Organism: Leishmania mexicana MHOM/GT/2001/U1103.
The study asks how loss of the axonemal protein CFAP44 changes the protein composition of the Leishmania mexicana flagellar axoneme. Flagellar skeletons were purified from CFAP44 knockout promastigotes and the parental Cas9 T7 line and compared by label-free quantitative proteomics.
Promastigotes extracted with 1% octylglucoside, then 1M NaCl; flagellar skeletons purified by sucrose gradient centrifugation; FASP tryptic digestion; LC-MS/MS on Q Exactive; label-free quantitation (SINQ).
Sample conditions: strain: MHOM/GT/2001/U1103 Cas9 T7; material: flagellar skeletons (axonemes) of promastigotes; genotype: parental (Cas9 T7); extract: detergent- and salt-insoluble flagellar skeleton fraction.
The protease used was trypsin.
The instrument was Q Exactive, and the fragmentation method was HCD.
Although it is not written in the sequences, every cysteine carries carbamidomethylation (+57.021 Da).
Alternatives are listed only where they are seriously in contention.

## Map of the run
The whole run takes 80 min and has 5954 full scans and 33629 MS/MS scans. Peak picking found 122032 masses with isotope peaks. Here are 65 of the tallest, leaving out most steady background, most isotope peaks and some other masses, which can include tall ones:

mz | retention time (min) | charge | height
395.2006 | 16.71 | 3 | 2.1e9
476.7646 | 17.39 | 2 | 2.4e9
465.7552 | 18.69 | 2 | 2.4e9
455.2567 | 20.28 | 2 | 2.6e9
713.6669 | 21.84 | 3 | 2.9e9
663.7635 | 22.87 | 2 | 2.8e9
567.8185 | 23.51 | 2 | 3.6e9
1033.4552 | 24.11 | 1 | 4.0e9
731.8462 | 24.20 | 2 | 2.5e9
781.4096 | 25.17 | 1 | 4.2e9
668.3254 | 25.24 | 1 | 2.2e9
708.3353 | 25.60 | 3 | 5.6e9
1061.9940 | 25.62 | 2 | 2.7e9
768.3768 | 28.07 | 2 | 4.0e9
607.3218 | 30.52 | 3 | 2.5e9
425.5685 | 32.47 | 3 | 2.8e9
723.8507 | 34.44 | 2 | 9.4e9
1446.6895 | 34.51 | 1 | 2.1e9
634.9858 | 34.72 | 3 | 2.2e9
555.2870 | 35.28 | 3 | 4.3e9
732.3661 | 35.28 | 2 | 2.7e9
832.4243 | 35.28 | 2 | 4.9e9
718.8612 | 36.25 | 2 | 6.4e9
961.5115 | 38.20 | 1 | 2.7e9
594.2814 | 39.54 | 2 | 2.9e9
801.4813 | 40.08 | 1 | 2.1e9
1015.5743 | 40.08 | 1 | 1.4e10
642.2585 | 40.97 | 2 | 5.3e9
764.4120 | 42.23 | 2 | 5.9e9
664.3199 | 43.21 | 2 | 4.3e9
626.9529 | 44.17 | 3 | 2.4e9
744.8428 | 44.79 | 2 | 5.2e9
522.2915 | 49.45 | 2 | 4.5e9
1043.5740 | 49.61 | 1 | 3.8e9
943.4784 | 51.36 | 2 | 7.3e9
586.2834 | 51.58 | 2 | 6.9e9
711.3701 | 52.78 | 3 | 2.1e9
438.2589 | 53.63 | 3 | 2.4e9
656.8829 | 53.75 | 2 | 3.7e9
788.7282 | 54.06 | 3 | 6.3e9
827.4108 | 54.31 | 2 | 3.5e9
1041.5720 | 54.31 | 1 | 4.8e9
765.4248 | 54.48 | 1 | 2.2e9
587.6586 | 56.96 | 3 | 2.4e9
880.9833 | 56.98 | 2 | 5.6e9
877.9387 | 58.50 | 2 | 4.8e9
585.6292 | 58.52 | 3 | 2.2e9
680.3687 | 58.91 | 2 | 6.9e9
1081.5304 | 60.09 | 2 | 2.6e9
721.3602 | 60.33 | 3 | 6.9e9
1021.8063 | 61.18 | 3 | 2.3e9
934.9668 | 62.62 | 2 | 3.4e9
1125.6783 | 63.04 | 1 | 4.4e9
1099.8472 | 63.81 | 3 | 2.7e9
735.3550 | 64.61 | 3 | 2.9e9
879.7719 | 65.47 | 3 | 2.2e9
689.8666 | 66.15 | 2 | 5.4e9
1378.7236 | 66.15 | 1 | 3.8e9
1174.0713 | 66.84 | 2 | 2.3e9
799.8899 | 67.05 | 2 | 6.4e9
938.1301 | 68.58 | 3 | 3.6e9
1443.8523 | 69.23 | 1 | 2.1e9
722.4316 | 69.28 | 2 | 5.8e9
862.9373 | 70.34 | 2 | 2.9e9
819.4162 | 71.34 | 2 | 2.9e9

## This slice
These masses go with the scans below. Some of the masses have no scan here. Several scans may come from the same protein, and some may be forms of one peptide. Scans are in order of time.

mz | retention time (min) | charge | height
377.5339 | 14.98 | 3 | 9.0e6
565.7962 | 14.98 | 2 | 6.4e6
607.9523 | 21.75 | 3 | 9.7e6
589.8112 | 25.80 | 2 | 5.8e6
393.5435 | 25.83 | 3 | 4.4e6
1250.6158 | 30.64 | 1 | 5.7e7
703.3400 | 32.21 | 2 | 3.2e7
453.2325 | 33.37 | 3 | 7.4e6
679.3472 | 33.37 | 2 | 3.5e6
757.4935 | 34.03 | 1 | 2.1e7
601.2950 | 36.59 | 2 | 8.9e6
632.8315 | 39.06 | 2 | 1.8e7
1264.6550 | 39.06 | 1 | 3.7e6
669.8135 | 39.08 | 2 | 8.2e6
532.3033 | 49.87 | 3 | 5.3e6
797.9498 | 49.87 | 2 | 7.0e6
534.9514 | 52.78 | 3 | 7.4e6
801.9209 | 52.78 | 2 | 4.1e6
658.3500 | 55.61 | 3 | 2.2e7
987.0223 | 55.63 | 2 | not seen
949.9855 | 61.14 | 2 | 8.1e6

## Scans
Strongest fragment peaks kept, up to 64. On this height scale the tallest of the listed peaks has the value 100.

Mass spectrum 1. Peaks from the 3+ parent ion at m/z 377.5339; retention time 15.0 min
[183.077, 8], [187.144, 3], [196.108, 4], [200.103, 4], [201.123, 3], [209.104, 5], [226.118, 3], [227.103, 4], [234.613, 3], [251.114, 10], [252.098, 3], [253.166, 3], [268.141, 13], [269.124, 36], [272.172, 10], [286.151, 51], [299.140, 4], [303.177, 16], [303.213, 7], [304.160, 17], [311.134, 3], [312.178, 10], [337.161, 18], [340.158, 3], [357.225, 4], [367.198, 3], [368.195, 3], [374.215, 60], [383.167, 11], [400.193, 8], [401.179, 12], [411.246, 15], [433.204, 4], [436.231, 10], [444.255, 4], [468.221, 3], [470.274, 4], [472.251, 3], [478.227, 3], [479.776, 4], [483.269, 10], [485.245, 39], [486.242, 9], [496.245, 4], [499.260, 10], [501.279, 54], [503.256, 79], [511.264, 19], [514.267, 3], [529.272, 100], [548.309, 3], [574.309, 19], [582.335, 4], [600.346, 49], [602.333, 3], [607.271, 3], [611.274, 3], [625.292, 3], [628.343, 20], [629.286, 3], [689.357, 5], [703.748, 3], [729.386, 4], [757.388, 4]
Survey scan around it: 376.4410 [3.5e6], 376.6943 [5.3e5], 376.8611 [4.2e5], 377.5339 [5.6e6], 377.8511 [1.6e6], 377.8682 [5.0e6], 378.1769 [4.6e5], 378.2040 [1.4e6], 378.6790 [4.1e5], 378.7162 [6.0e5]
Ion assignments: y2 +QR at 303.177; y3 +A at 374.215; y4 +E at 503.256; y9^2 at 501.279; b2 +ER at 286.151; b4 +VS at 472.251; b5 +G at 529.272; b6 +V at 628.343; b7 +E at 757.388; y4-H2O at 485.245; b2-H2O at 268.141; b2-NH3 at 269.124; b3-NH3 at 368.195; b5-H2O at 511.264; a3 at 357.225; a4 at 444.255; a6 at 600.346; a7 at 729.386; internal AQ at 200.103
Rank 1: ERVSGVEAQR (0.99)
Protein: T-complex protein 1 subunit epsilon (LMXM_31_1000, E9B2M5)

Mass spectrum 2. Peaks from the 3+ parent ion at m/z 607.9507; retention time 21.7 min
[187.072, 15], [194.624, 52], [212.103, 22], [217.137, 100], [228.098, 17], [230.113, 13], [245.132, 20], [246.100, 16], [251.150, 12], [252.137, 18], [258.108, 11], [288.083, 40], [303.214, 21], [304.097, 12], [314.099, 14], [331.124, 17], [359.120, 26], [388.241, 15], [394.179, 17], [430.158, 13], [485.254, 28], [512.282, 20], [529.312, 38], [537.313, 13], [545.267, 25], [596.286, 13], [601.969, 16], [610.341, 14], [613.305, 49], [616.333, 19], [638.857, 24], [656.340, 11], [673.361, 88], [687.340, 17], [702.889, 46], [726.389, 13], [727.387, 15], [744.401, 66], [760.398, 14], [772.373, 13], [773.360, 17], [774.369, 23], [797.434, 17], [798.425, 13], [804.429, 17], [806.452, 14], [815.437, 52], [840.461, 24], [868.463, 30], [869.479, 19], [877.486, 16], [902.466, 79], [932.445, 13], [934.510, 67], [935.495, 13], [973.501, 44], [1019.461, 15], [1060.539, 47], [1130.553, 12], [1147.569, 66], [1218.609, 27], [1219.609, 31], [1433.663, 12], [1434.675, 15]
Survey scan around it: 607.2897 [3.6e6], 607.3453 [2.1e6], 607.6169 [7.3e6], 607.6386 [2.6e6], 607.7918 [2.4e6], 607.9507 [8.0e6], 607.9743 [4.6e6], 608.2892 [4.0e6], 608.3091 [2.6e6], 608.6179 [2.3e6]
Ion assignments: y2 +RK at 303.214; y4 +PE at 529.312; y5 +S at 616.333; y6 +G at 673.361; y7 +A at 744.401; y8 +A at 815.437; y9 +S at 902.466; y10 +A at 973.501; y11 +S at 1060.539; y12 +S at 1147.569; y13 +A at 1218.609; b2 +LM at 245.132; y4-NH3 at 512.282; y6-NH3 at 656.340; y7-H2O at 726.389; y8-H2O at 797.434; y12-NH3 at 1130.553; a2 at 217.137; internal DA at 187.072; internal AAS-H2O at 212.103; internal AAS at 230.113; internal DAA at 258.108; internal GDD at 288.083; internal MGD at 304.097; internal GDDA at 359.120; y7-H2O+i at 727.387; y13+i at 1219.609
Rank 1: LMGDDAASSASAAGSPERK via the M+1 peak (0.99)
Protein: Uncharacterized protein (LMXM_07_0570, E9AL69)

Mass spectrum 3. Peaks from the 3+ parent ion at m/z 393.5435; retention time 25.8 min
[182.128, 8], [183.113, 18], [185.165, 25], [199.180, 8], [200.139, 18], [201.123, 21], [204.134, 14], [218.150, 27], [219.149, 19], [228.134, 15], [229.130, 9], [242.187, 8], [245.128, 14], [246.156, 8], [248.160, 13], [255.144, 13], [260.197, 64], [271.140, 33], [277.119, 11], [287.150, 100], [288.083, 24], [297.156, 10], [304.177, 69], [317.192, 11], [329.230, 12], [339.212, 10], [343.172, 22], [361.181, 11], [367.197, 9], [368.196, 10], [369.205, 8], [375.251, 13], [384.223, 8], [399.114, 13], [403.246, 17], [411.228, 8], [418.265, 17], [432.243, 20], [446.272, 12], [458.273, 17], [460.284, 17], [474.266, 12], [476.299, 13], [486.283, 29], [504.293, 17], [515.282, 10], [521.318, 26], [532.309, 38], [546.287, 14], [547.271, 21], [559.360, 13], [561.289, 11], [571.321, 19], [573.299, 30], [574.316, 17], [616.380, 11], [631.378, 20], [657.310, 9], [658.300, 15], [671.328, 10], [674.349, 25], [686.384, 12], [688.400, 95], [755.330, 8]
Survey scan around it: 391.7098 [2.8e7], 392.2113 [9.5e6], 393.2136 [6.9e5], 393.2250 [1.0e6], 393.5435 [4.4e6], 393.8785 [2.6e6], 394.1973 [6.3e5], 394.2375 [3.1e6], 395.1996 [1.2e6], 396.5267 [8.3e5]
Ion assignments: y2 +LK at 260.197; y4 +GD at 432.243; y5 +D at 547.271; b2 +FR at 304.177; b3 +V at 403.246; b4 +T at 504.293; y2-H2O at 242.187; y6-NH3 at 658.300; b2-NH3 at 287.150; b4-H2O at 486.283; a3 at 375.251; a4 at 476.299; internal DGD at 288.083
Rank 1: FRVTQDGDLK (0.95)
Protein: Uncharacterized protein (LMXM_07_0570, E9AL69)

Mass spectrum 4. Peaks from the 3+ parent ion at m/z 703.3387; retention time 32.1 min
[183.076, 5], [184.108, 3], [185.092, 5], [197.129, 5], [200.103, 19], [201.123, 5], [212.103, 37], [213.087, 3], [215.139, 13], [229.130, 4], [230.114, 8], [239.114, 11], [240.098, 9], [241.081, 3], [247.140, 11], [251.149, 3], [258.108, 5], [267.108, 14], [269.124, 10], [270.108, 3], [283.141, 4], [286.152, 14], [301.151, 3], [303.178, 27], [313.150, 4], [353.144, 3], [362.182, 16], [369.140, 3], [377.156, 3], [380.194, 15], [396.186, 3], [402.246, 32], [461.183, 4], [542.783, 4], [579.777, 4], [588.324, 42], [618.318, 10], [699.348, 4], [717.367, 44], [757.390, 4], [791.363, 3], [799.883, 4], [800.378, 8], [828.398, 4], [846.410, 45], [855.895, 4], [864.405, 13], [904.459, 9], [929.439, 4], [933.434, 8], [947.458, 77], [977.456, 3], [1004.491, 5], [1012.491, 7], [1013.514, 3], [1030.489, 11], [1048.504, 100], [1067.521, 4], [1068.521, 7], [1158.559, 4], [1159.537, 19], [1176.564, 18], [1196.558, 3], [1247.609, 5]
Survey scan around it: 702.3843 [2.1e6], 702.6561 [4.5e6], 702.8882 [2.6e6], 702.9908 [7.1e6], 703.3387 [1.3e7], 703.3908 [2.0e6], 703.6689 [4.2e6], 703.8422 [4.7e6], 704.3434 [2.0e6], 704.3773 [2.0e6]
Ion assignments: y2 +QR at 303.178; y3 +V at 402.246; y5 +SE at 618.318; y8^2 +YFR at 542.783; y12^2 at 799.883; y13^2 +E at 864.405; b3 +ELH at 380.194; y2-NH3 at 286.152; y5-NH3^2 at 301.151; y6-NH3 at 757.390; y7-NH3 at 904.459; y8-NH3 at 1067.521; y9-NH3 at 1196.558; y12-NH3^2 at 791.363; y13-NH3^2 at 855.895; b3-H2O at 362.182; a2 at 215.139; y12^2+i at 800.378; y8-NH3+i at 1068.521
Rank 1: ELHEQEQEYFRSEVQR via the M+1 peak (0.90)
Protein: T-complex protein 1 subunit epsilon (LMXM_31_1000, E9B2M5)

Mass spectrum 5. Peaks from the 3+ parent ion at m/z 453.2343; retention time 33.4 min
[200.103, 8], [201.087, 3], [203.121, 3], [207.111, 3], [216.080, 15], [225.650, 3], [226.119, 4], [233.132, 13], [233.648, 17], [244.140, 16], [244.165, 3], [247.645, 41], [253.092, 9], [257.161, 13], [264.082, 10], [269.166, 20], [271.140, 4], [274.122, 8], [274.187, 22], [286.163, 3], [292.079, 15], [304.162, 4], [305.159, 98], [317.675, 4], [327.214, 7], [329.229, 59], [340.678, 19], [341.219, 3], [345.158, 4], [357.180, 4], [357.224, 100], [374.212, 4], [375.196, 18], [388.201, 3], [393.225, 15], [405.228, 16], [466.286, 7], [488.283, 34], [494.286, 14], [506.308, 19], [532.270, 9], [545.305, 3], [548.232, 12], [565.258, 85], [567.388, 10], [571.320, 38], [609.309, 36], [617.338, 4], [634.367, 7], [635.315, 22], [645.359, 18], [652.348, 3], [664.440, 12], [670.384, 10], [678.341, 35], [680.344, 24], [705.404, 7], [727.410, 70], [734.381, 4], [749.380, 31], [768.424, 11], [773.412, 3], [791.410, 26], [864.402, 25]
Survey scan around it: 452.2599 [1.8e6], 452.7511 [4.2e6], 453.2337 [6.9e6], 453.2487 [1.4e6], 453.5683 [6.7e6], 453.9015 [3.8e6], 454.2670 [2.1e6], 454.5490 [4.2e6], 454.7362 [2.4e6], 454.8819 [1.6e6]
Ion assignments: y2 +VR at 274.187; y3 +M at 405.228; y4 +C at 565.258; y5 +I at 678.341; y6 +A at 749.380; y6^2 at 375.196; y7 +D at 864.402; b2 +RS at 244.140; b3 +L at 357.224; b4 +H at 494.286; b4^2 at 247.645; b5 +D at 609.309; b5^2 at 305.159; b6 +A at 680.344; b6^2 at 340.678; y2-NH3 at 257.161; y3-NH3 at 388.201; y4-NH3 at 548.232; a3 at 329.229; a4 at 466.286; a6 at 652.348; internal HD at 253.092; internal CM-CO at 264.082; internal IC at 274.122; internal CM at 292.079; internal AIC at 345.158
Rank 1: RSLHDAICMVR (0.99)
Protein: T-complex protein 1 subunit epsilon (LMXM_31_1000, E9B2M5)

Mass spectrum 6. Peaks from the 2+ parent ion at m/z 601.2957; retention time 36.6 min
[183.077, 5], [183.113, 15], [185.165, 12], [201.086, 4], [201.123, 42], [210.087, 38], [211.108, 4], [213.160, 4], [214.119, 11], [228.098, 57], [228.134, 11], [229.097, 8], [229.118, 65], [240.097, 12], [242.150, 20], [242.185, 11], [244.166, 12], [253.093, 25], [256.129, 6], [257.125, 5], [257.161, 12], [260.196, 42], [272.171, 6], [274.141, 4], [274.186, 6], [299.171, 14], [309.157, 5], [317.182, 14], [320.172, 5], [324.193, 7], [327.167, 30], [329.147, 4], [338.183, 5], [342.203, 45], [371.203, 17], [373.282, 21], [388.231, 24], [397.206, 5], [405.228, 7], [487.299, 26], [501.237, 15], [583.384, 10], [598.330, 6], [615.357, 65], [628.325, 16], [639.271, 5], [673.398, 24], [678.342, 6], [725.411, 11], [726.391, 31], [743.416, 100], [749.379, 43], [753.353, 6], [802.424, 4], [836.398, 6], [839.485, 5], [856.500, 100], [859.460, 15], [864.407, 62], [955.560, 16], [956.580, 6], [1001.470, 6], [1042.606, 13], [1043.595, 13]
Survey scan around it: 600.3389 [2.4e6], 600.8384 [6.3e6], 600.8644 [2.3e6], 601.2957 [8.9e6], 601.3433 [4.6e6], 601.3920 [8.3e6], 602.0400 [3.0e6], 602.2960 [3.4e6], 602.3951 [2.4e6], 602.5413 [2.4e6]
Compared with scan 5, this peptide measures about 156.10 Da lighter. Recurring here: that scan's y2, y3, y5, y6 and y7. Moved by the same mass: scan 5's b3 to 201.123 (b2 here), b4 to 338.183 (b3 here).
Ion assignments: y2 +VR at 274.186; y3 +M at 405.228; y5 +IC at 678.342; y6 +A at 749.379; y7 +D at 864.407; y8 +H at 1001.470; y8^2 at 501.237; b2 +SL at 201.123; b3 +H at 338.183; y2-NH3 at 257.161; b2-H2O at 183.113; b3-H2O at 320.172
Rank 1: SLHDAICMVR (0.99)
Protein: T-complex protein 1 subunit epsilon (LMXM_31_1000, E9B2M5)

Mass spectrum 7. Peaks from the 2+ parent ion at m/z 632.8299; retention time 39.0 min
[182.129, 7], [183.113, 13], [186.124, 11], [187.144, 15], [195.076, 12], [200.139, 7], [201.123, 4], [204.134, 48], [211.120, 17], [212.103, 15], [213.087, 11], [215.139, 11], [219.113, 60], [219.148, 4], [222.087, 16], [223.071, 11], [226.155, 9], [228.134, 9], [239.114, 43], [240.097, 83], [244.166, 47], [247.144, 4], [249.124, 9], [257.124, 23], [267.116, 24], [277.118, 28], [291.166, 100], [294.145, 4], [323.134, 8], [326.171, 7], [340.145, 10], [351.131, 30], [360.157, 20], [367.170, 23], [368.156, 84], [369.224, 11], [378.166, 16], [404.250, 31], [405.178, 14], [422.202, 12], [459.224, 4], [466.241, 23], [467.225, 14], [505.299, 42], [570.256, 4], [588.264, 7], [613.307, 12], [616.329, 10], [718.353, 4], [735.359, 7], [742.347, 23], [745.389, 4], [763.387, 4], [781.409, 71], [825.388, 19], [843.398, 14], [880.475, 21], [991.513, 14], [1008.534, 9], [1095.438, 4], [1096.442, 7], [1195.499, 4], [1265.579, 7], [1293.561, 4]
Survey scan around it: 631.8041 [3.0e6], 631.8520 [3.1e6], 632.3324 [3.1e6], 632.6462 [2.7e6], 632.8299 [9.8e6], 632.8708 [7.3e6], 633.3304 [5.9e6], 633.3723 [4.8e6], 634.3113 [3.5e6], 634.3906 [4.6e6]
Ion assignments: y2 +GK at 204.134; y3 +S at 291.166; y4 +L at 404.250; y5 +T at 505.299; y7 +FE at 781.409; y8 +V at 880.475; y9 +Q at 1008.534; b2 +QQ at 257.124; y2-H2O at 186.124; y6-H2O at 616.329; y9-NH3 at 991.513; b2-H2O at 239.114; b2-NH3 at 240.097; b3-H2O at 367.170; b3-NH3 at 368.156; b4-H2O at 466.241; b4-NH3 at 467.225; b5-H2O at 613.307; b6-H2O at 742.347; b7-H2O at 843.398; internal LS-H2O at 183.113; internal TL-CO at 187.144; internal QV-CO at 200.139; internal LS at 201.123; internal TL at 215.139; internal VF-CO at 219.148; internal QV at 228.134; internal VF at 247.144; internal FE-CO at 249.124; internal FE at 277.118; internal FET-H2O at 360.157; internal FET at 378.166
Rank 1: QQQVFETLSGK (0.99)
Protein: T-complex protein 1 subunit epsilon (LMXM_31_1000, E9B2M5)

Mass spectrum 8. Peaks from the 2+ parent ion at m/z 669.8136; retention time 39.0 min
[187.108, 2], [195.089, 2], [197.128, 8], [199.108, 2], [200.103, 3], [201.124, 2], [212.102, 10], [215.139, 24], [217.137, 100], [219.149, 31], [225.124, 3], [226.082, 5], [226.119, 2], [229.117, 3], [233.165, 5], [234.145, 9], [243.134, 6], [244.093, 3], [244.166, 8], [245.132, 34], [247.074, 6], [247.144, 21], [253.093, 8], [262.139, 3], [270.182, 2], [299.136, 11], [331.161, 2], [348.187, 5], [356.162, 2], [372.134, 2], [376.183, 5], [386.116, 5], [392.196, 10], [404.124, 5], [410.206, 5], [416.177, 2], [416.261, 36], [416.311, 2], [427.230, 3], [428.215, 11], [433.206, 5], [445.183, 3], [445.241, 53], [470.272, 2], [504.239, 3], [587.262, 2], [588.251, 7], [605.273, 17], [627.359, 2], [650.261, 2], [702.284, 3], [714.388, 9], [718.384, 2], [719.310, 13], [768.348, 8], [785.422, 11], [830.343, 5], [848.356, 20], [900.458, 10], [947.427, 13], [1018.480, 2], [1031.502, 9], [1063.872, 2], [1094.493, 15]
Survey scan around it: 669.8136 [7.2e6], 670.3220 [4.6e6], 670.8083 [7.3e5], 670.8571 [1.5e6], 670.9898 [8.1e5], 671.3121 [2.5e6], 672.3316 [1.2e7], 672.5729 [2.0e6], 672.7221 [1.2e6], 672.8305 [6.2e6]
Ion assignments: y2 +SK at 234.145; y3 +N at 348.187; y4 +P at 445.241; y5 +C at 605.273; y6 +N at 719.310; y7 +E at 848.356; y8 +V at 947.427; y9 +F at 1094.493; b2 +MI at 245.132; b3 +F at 392.196; y3-NH3 at 331.161; y4-H2O at 427.230; y4-NH3 at 428.215; y5-H2O at 587.262; y5-NH3 at 588.251; y6-NH3 at 702.284; y7-H2O at 830.343; a2 at 217.137; internal VE-CO at 201.124; internal PN at 212.102; internal FV-CO at 219.149; internal EN-H2O at 226.082; internal VE at 229.117; internal EN at 244.093; internal FV at 247.144; internal PNS at 299.136; internal NCP at 372.134; internal ENC-H2O at 386.116; internal ENC at 404.124
Rank 1: MIFVENCPNSK (0.99)
Protein: T-complex protein 1 subunit epsilon (LMXM_31_1000, E9B2M5)

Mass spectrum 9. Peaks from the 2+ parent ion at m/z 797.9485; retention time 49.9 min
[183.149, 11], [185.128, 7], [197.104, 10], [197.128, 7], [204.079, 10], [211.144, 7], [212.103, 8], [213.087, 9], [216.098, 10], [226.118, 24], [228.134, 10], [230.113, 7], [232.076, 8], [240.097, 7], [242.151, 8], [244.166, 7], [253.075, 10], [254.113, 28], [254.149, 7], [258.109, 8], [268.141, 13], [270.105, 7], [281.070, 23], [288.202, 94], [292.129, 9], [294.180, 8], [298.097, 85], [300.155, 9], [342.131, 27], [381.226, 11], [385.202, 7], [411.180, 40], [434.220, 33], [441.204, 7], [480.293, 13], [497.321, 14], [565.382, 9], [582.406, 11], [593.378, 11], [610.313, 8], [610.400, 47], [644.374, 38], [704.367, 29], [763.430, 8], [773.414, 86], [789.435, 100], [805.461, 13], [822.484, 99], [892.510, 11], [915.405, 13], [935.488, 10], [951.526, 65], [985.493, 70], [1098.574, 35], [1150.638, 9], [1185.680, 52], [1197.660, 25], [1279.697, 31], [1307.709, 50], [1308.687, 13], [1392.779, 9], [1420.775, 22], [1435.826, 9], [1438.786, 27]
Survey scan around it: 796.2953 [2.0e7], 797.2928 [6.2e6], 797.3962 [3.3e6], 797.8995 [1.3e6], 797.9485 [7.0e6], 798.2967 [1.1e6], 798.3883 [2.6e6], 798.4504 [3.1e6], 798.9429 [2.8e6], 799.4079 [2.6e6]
Ion assignments: y2 +LR at 288.202; y5 +VQE at 644.374; y6 +E at 773.414; y8 +PD at 985.493; y9 +L at 1098.574; y10 +V at 1197.660; y13 +GAI at 1438.786; b5 at 497.321; b6 +L at 610.400; b8 +PD at 822.484; b9 +E at 951.526; b12 +VQE at 1307.709; b13 +L at 1420.775; b2-NH3 at 197.104; b3-NH3 at 268.141; b4-NH3 at 381.226; b5-NH3 at 480.293; b6-NH3 at 593.378; b8-NH3 at 805.461; a6 at 582.406; a12 at 1279.697; a13 at 1392.779; p-NH3^2 at 789.435; internal LP-CO at 183.149; internal AI at 185.128; internal LP at 211.144; internal PD at 213.087; internal VQ at 228.134; internal QE-CO at 230.113; internal QE-H2O at 240.097; internal GAI at 242.151; internal QE at 258.109; internal PDE at 342.131
Rank 1: RGAIVLPDEVQELR (0.99)
Protein: Uncharacterized protein (LMXM_07_0570, E9AL69)

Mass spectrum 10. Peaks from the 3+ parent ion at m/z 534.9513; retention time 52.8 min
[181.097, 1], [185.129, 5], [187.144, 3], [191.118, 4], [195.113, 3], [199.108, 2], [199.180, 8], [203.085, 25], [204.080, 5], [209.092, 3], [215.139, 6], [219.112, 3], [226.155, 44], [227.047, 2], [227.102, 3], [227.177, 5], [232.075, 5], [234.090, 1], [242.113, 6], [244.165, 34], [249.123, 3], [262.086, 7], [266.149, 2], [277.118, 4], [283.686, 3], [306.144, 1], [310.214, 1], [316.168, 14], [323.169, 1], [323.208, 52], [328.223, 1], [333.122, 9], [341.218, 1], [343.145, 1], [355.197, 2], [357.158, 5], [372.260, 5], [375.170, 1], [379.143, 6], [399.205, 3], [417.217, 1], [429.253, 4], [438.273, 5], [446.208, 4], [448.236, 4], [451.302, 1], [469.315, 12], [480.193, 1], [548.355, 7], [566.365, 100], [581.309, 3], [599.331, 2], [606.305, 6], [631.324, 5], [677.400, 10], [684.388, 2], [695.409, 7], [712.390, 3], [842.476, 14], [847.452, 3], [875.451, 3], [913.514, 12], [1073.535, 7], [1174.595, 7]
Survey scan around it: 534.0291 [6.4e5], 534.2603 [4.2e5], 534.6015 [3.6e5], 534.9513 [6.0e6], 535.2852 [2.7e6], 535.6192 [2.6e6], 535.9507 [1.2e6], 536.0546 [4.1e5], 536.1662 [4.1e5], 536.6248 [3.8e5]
Ion assignments: y2 +PK at 244.165; y3 +K at 372.260; y4 +P at 469.315; y5 +P at 566.365; y5^2 at 283.686; y6 +E at 695.409; y7 +F at 842.476; y8 +A at 913.514; y9 +C at 1073.535; y10 +T at 1174.595; b2 +MA at 203.085; b3 +I at 316.168; b4 +L at 429.253; y2-H2O at 226.155; y4-H2O at 451.302; y6-H2O at 677.400; internal AI at 185.129; internal LT-CO at 187.144; internal AF-CO at 191.118; internal PP at 195.113; internal EP-CO at 199.108; internal IL-CO at 199.180; internal CA-CO at 204.080; internal EP-H2O at 209.092; internal LT at 215.139; internal AF at 219.112; internal EP at 227.102; internal IL at 227.177; internal CA at 232.075; internal TC-CO at 234.090; internal FE-CO at 249.123; internal TC at 262.086; internal FE at 277.118; internal ILT-H2O at 310.214; internal PPK at 323.208; internal ILT at 328.223; internal TCA at 333.122; internal LTC-H2O at 357.158; internal LTC at 375.170; internal CAF at 379.143; internal LTCA at 446.208; internal TCAF at 480.193
Rank 1: MAILTCAFEPPKPK (0.99)
Protein: T-complex protein 1 subunit epsilon (LMXM_31_1000, E9B2M5)

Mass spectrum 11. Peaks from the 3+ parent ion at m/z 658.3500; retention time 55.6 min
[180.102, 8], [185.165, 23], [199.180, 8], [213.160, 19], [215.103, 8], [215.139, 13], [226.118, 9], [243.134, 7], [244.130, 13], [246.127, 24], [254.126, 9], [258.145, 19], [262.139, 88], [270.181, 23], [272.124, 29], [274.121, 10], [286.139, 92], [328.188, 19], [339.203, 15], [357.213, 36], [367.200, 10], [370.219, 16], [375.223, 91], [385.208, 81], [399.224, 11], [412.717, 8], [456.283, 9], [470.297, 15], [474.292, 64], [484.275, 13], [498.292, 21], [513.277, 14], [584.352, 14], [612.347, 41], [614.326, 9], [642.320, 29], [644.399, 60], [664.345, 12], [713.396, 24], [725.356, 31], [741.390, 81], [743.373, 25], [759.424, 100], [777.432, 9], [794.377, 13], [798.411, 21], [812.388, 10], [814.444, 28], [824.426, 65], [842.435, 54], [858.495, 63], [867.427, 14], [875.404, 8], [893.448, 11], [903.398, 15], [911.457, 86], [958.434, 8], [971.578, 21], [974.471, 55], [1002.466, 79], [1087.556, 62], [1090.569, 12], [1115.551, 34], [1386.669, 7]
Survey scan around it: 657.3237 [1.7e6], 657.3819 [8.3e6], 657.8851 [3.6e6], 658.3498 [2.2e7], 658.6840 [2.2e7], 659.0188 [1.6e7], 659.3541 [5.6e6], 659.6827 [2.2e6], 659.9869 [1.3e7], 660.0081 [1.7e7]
Ion assignments: y2 +DK at 262.139; y3 +L at 375.223; y4 +V at 474.292; y6 +GI at 644.399; y7 +D at 759.424; y8 +V at 858.495; y9 +L at 971.578; b4 at 370.219; b6 +LE at 612.347; b7 +E at 741.390; b8 +T at 842.435; b9 +C at 1002.466; b10 +L at 1115.551; b13 +VDG at 1386.669; y2-H2O at 244.130; y3-H2O at 357.213; y4-H2O at 456.283; b8-H2O at 824.426; b8-H2O^2 at 412.717; a6 at 584.352; a7 at 713.396; a8 at 814.444; a9 at 974.471; a10 at 1087.556; internal LV-CO at 185.165; internal LV at 213.160; internal VD at 215.103; internal LE-CO at 215.139; internal LE at 243.134; internal CL-CO at 246.127; internal GIV at 270.181; internal VDG at 272.124; internal CL at 274.121; internal DGI at 286.139; internal LVD at 328.188; internal LVDG at 385.208
Rank 1: VGGRLEETCLVDGIVLDK (0.99)
Protein: T-complex protein 1 subunit epsilon (LMXM_31_1000, E9B2M5)

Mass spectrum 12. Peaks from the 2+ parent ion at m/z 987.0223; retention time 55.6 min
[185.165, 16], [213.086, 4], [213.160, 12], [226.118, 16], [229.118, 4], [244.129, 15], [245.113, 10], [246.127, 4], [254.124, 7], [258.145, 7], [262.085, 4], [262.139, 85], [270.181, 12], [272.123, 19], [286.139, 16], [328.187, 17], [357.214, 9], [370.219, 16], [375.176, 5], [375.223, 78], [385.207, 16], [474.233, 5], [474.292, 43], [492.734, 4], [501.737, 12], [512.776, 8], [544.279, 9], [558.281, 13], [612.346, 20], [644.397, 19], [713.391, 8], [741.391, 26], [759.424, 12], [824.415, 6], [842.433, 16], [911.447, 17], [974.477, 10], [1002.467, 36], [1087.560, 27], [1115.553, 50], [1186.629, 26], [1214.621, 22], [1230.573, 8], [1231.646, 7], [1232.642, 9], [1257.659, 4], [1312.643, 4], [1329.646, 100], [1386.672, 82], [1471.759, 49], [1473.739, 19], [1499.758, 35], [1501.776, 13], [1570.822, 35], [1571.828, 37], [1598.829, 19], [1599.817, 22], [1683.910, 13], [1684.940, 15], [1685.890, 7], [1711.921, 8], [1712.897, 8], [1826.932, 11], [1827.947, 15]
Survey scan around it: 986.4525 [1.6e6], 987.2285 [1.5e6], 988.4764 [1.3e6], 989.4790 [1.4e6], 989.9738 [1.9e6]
The same neutral mass as scan 11, at another charge and at about the same time. The peaks in common include that scan's b9, b10, b13, y2, y3, y4, y6 and y7.
Ion assignments: y2 +DK at 262.139; y3 +L at 375.223; y4 +V at 474.292; y6 +GI at 644.397; y7 +D at 759.424; b4 at 370.219; b6 +LE at 612.346; b7 +E at 741.391; b8 +T at 842.433; b9 +C at 1002.467; b9^2 at 501.737; b10 +L at 1115.553; b10^2 at 558.281; b11 +V at 1214.621; b12 +D at 1329.646; b13 +G at 1386.672; b14 +I at 1499.758; b15 +V at 1598.829; b17 +LD at 1826.932; y2-H2O at 244.129; y2-NH3 at 245.113; y3-H2O at 357.214; b9-H2O^2 at 492.734; a7 at 713.391; a9 at 974.477; a10 at 1087.560; a11 at 1186.629; a14 at 1471.759; a15 at 1570.822; internal LV-CO at 185.165; internal LV at 213.160; internal LD at 229.118; internal TC at 262.085; internal GIV at 270.181; internal VDG at 272.123; internal DGI at 286.139; internal LVD at 328.187; internal LVDG at 385.207; a15+i at 1571.828; b17+i at 1827.947
Rank 1: VGGRLEETCLVDGIVLDK (0.99)
Protein: T-complex protein 1 subunit epsilon (LMXM_31_1000, E9B2M5)

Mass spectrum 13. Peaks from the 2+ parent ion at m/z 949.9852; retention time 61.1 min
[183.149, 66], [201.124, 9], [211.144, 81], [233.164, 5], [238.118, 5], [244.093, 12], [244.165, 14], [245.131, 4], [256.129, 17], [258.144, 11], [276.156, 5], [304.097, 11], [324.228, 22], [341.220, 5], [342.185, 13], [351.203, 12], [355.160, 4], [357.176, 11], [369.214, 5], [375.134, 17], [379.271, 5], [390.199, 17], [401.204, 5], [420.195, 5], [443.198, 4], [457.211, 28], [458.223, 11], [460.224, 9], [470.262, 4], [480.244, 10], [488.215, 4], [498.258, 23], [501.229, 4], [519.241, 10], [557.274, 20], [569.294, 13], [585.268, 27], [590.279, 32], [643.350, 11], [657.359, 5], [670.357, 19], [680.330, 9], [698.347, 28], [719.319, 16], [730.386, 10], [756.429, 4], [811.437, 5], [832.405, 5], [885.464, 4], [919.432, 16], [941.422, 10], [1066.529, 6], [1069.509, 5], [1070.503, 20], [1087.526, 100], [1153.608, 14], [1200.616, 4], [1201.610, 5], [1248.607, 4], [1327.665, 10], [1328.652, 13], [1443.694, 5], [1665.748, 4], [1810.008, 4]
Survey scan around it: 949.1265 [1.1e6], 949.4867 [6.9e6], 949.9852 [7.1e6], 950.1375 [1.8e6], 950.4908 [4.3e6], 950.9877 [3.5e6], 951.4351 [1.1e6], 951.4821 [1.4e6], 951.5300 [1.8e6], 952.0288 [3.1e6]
Ion assignments: y2 +EK at 276.156; y3 +N at 390.199; y4 +E at 519.241; y5 +A at 590.279; y6 +E at 719.319; y7 +L at 832.405; y8 +S at 919.432; y10 +PA at 1087.526; y11 +I at 1200.616; y14 +DGA at 1443.694; b2 +LP at 211.144; b3 +I at 324.228; b7 at 698.347; b8 +I at 811.437; y2-H2O at 258.144; y4-H2O at 501.229; y10-H2O at 1069.509; y10-NH3 at 1070.503; a2 at 183.149; a7 at 670.357; internal SL at 201.124; internal PAS-H2O at 238.118; internal EN at 244.093; internal IM at 245.131; internal PAS at 256.129; internal MDG at 304.097; internal PIM at 342.185; internal DGAI at 357.176; internal IPAS at 369.214; internal MDGA at 375.134; internal ASLE at 401.204; internal PIMD at 457.211; internal PASLE at 498.258; internal PASLEA at 569.294; internal PIMDGA at 585.268; y11+i at 1201.610
Rank 1: LPIMDGAIPASLEAENEK via the M+1 peak (0.99)
Protein: Uncharacterized protein (LMXM_07_0570, E9AL69)

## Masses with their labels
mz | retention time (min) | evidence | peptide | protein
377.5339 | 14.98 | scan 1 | ERVSGVEAQR | T-complex protein 1 subunit epsilon (E9B2M5)
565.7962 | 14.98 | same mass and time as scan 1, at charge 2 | ERVSGVEAQR | T-complex protein 1 subunit epsilon (E9B2M5)
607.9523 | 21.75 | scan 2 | LMGDDAASSASAAGSPERK via the M+1 peak | Uncharacterized protein (E9AL69)
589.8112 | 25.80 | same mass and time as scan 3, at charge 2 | FRVTQDGDLK | Uncharacterized protein (E9AL69)
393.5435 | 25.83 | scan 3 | FRVTQDGDLK | Uncharacterized protein (E9AL69)
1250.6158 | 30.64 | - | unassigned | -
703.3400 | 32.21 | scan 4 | ELHEQEQEYFRSEVQR via the M+1 peak | T-complex protein 1 subunit epsilon (E9B2M5)
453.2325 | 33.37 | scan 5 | RSLHDAICMVR | T-complex protein 1 subunit epsilon (E9B2M5)
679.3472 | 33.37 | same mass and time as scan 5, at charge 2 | RSLHDAICMVR | T-complex protein 1 subunit epsilon (E9B2M5)
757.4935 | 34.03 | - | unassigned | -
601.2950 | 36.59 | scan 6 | SLHDAICMVR | T-complex protein 1 subunit epsilon (E9B2M5)
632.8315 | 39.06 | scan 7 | QQQVFETLSGK | T-complex protein 1 subunit epsilon (E9B2M5)
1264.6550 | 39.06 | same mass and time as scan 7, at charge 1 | QQQVFETLSGK | T-complex protein 1 subunit epsilon (E9B2M5)
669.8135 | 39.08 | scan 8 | MIFVENCPNSK | T-complex protein 1 subunit epsilon (E9B2M5)
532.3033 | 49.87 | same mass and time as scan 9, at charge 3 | RGAIVLPDEVQELR | Uncharacterized protein (E9AL69)
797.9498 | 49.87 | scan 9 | RGAIVLPDEVQELR | Uncharacterized protein (E9AL69)
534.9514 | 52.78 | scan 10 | MAILTCAFEPPKPK | T-complex protein 1 subunit epsilon (E9B2M5)
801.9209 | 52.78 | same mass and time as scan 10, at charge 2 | MAILTCAFEPPKPK | T-complex protein 1 subunit epsilon (E9B2M5)
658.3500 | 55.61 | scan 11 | VGGRLEETCLVDGIVLDK | T-complex protein 1 subunit epsilon (E9B2M5)
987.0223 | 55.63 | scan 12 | VGGRLEETCLVDGIVLDK | T-complex protein 1 subunit epsilon (E9B2M5)
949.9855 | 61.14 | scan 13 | LPIMDGAIPASLEAENEK via the M+1 peak | Uncharacterized protein (E9AL69)

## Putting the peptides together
- Scans 1, 4, 5, 6, 7, 8, 10, 11 and 12: 8 peptides of T-complex protein 1 subunit epsilon (LMXM_31_1000, E9B2M5). These scans cover residues 22-31, 209-226, 242-255, 270-285, 365-375, 394-404 and 497-507 of its 538 residues.
- Scans 2, 3, 9 and 13: 4 peptides of Uncharacterized protein (LMXM_07_0570, E9AL69). These scans cover residues 64-77, 80-98, 216-233 and 246-255 of its 468 residues.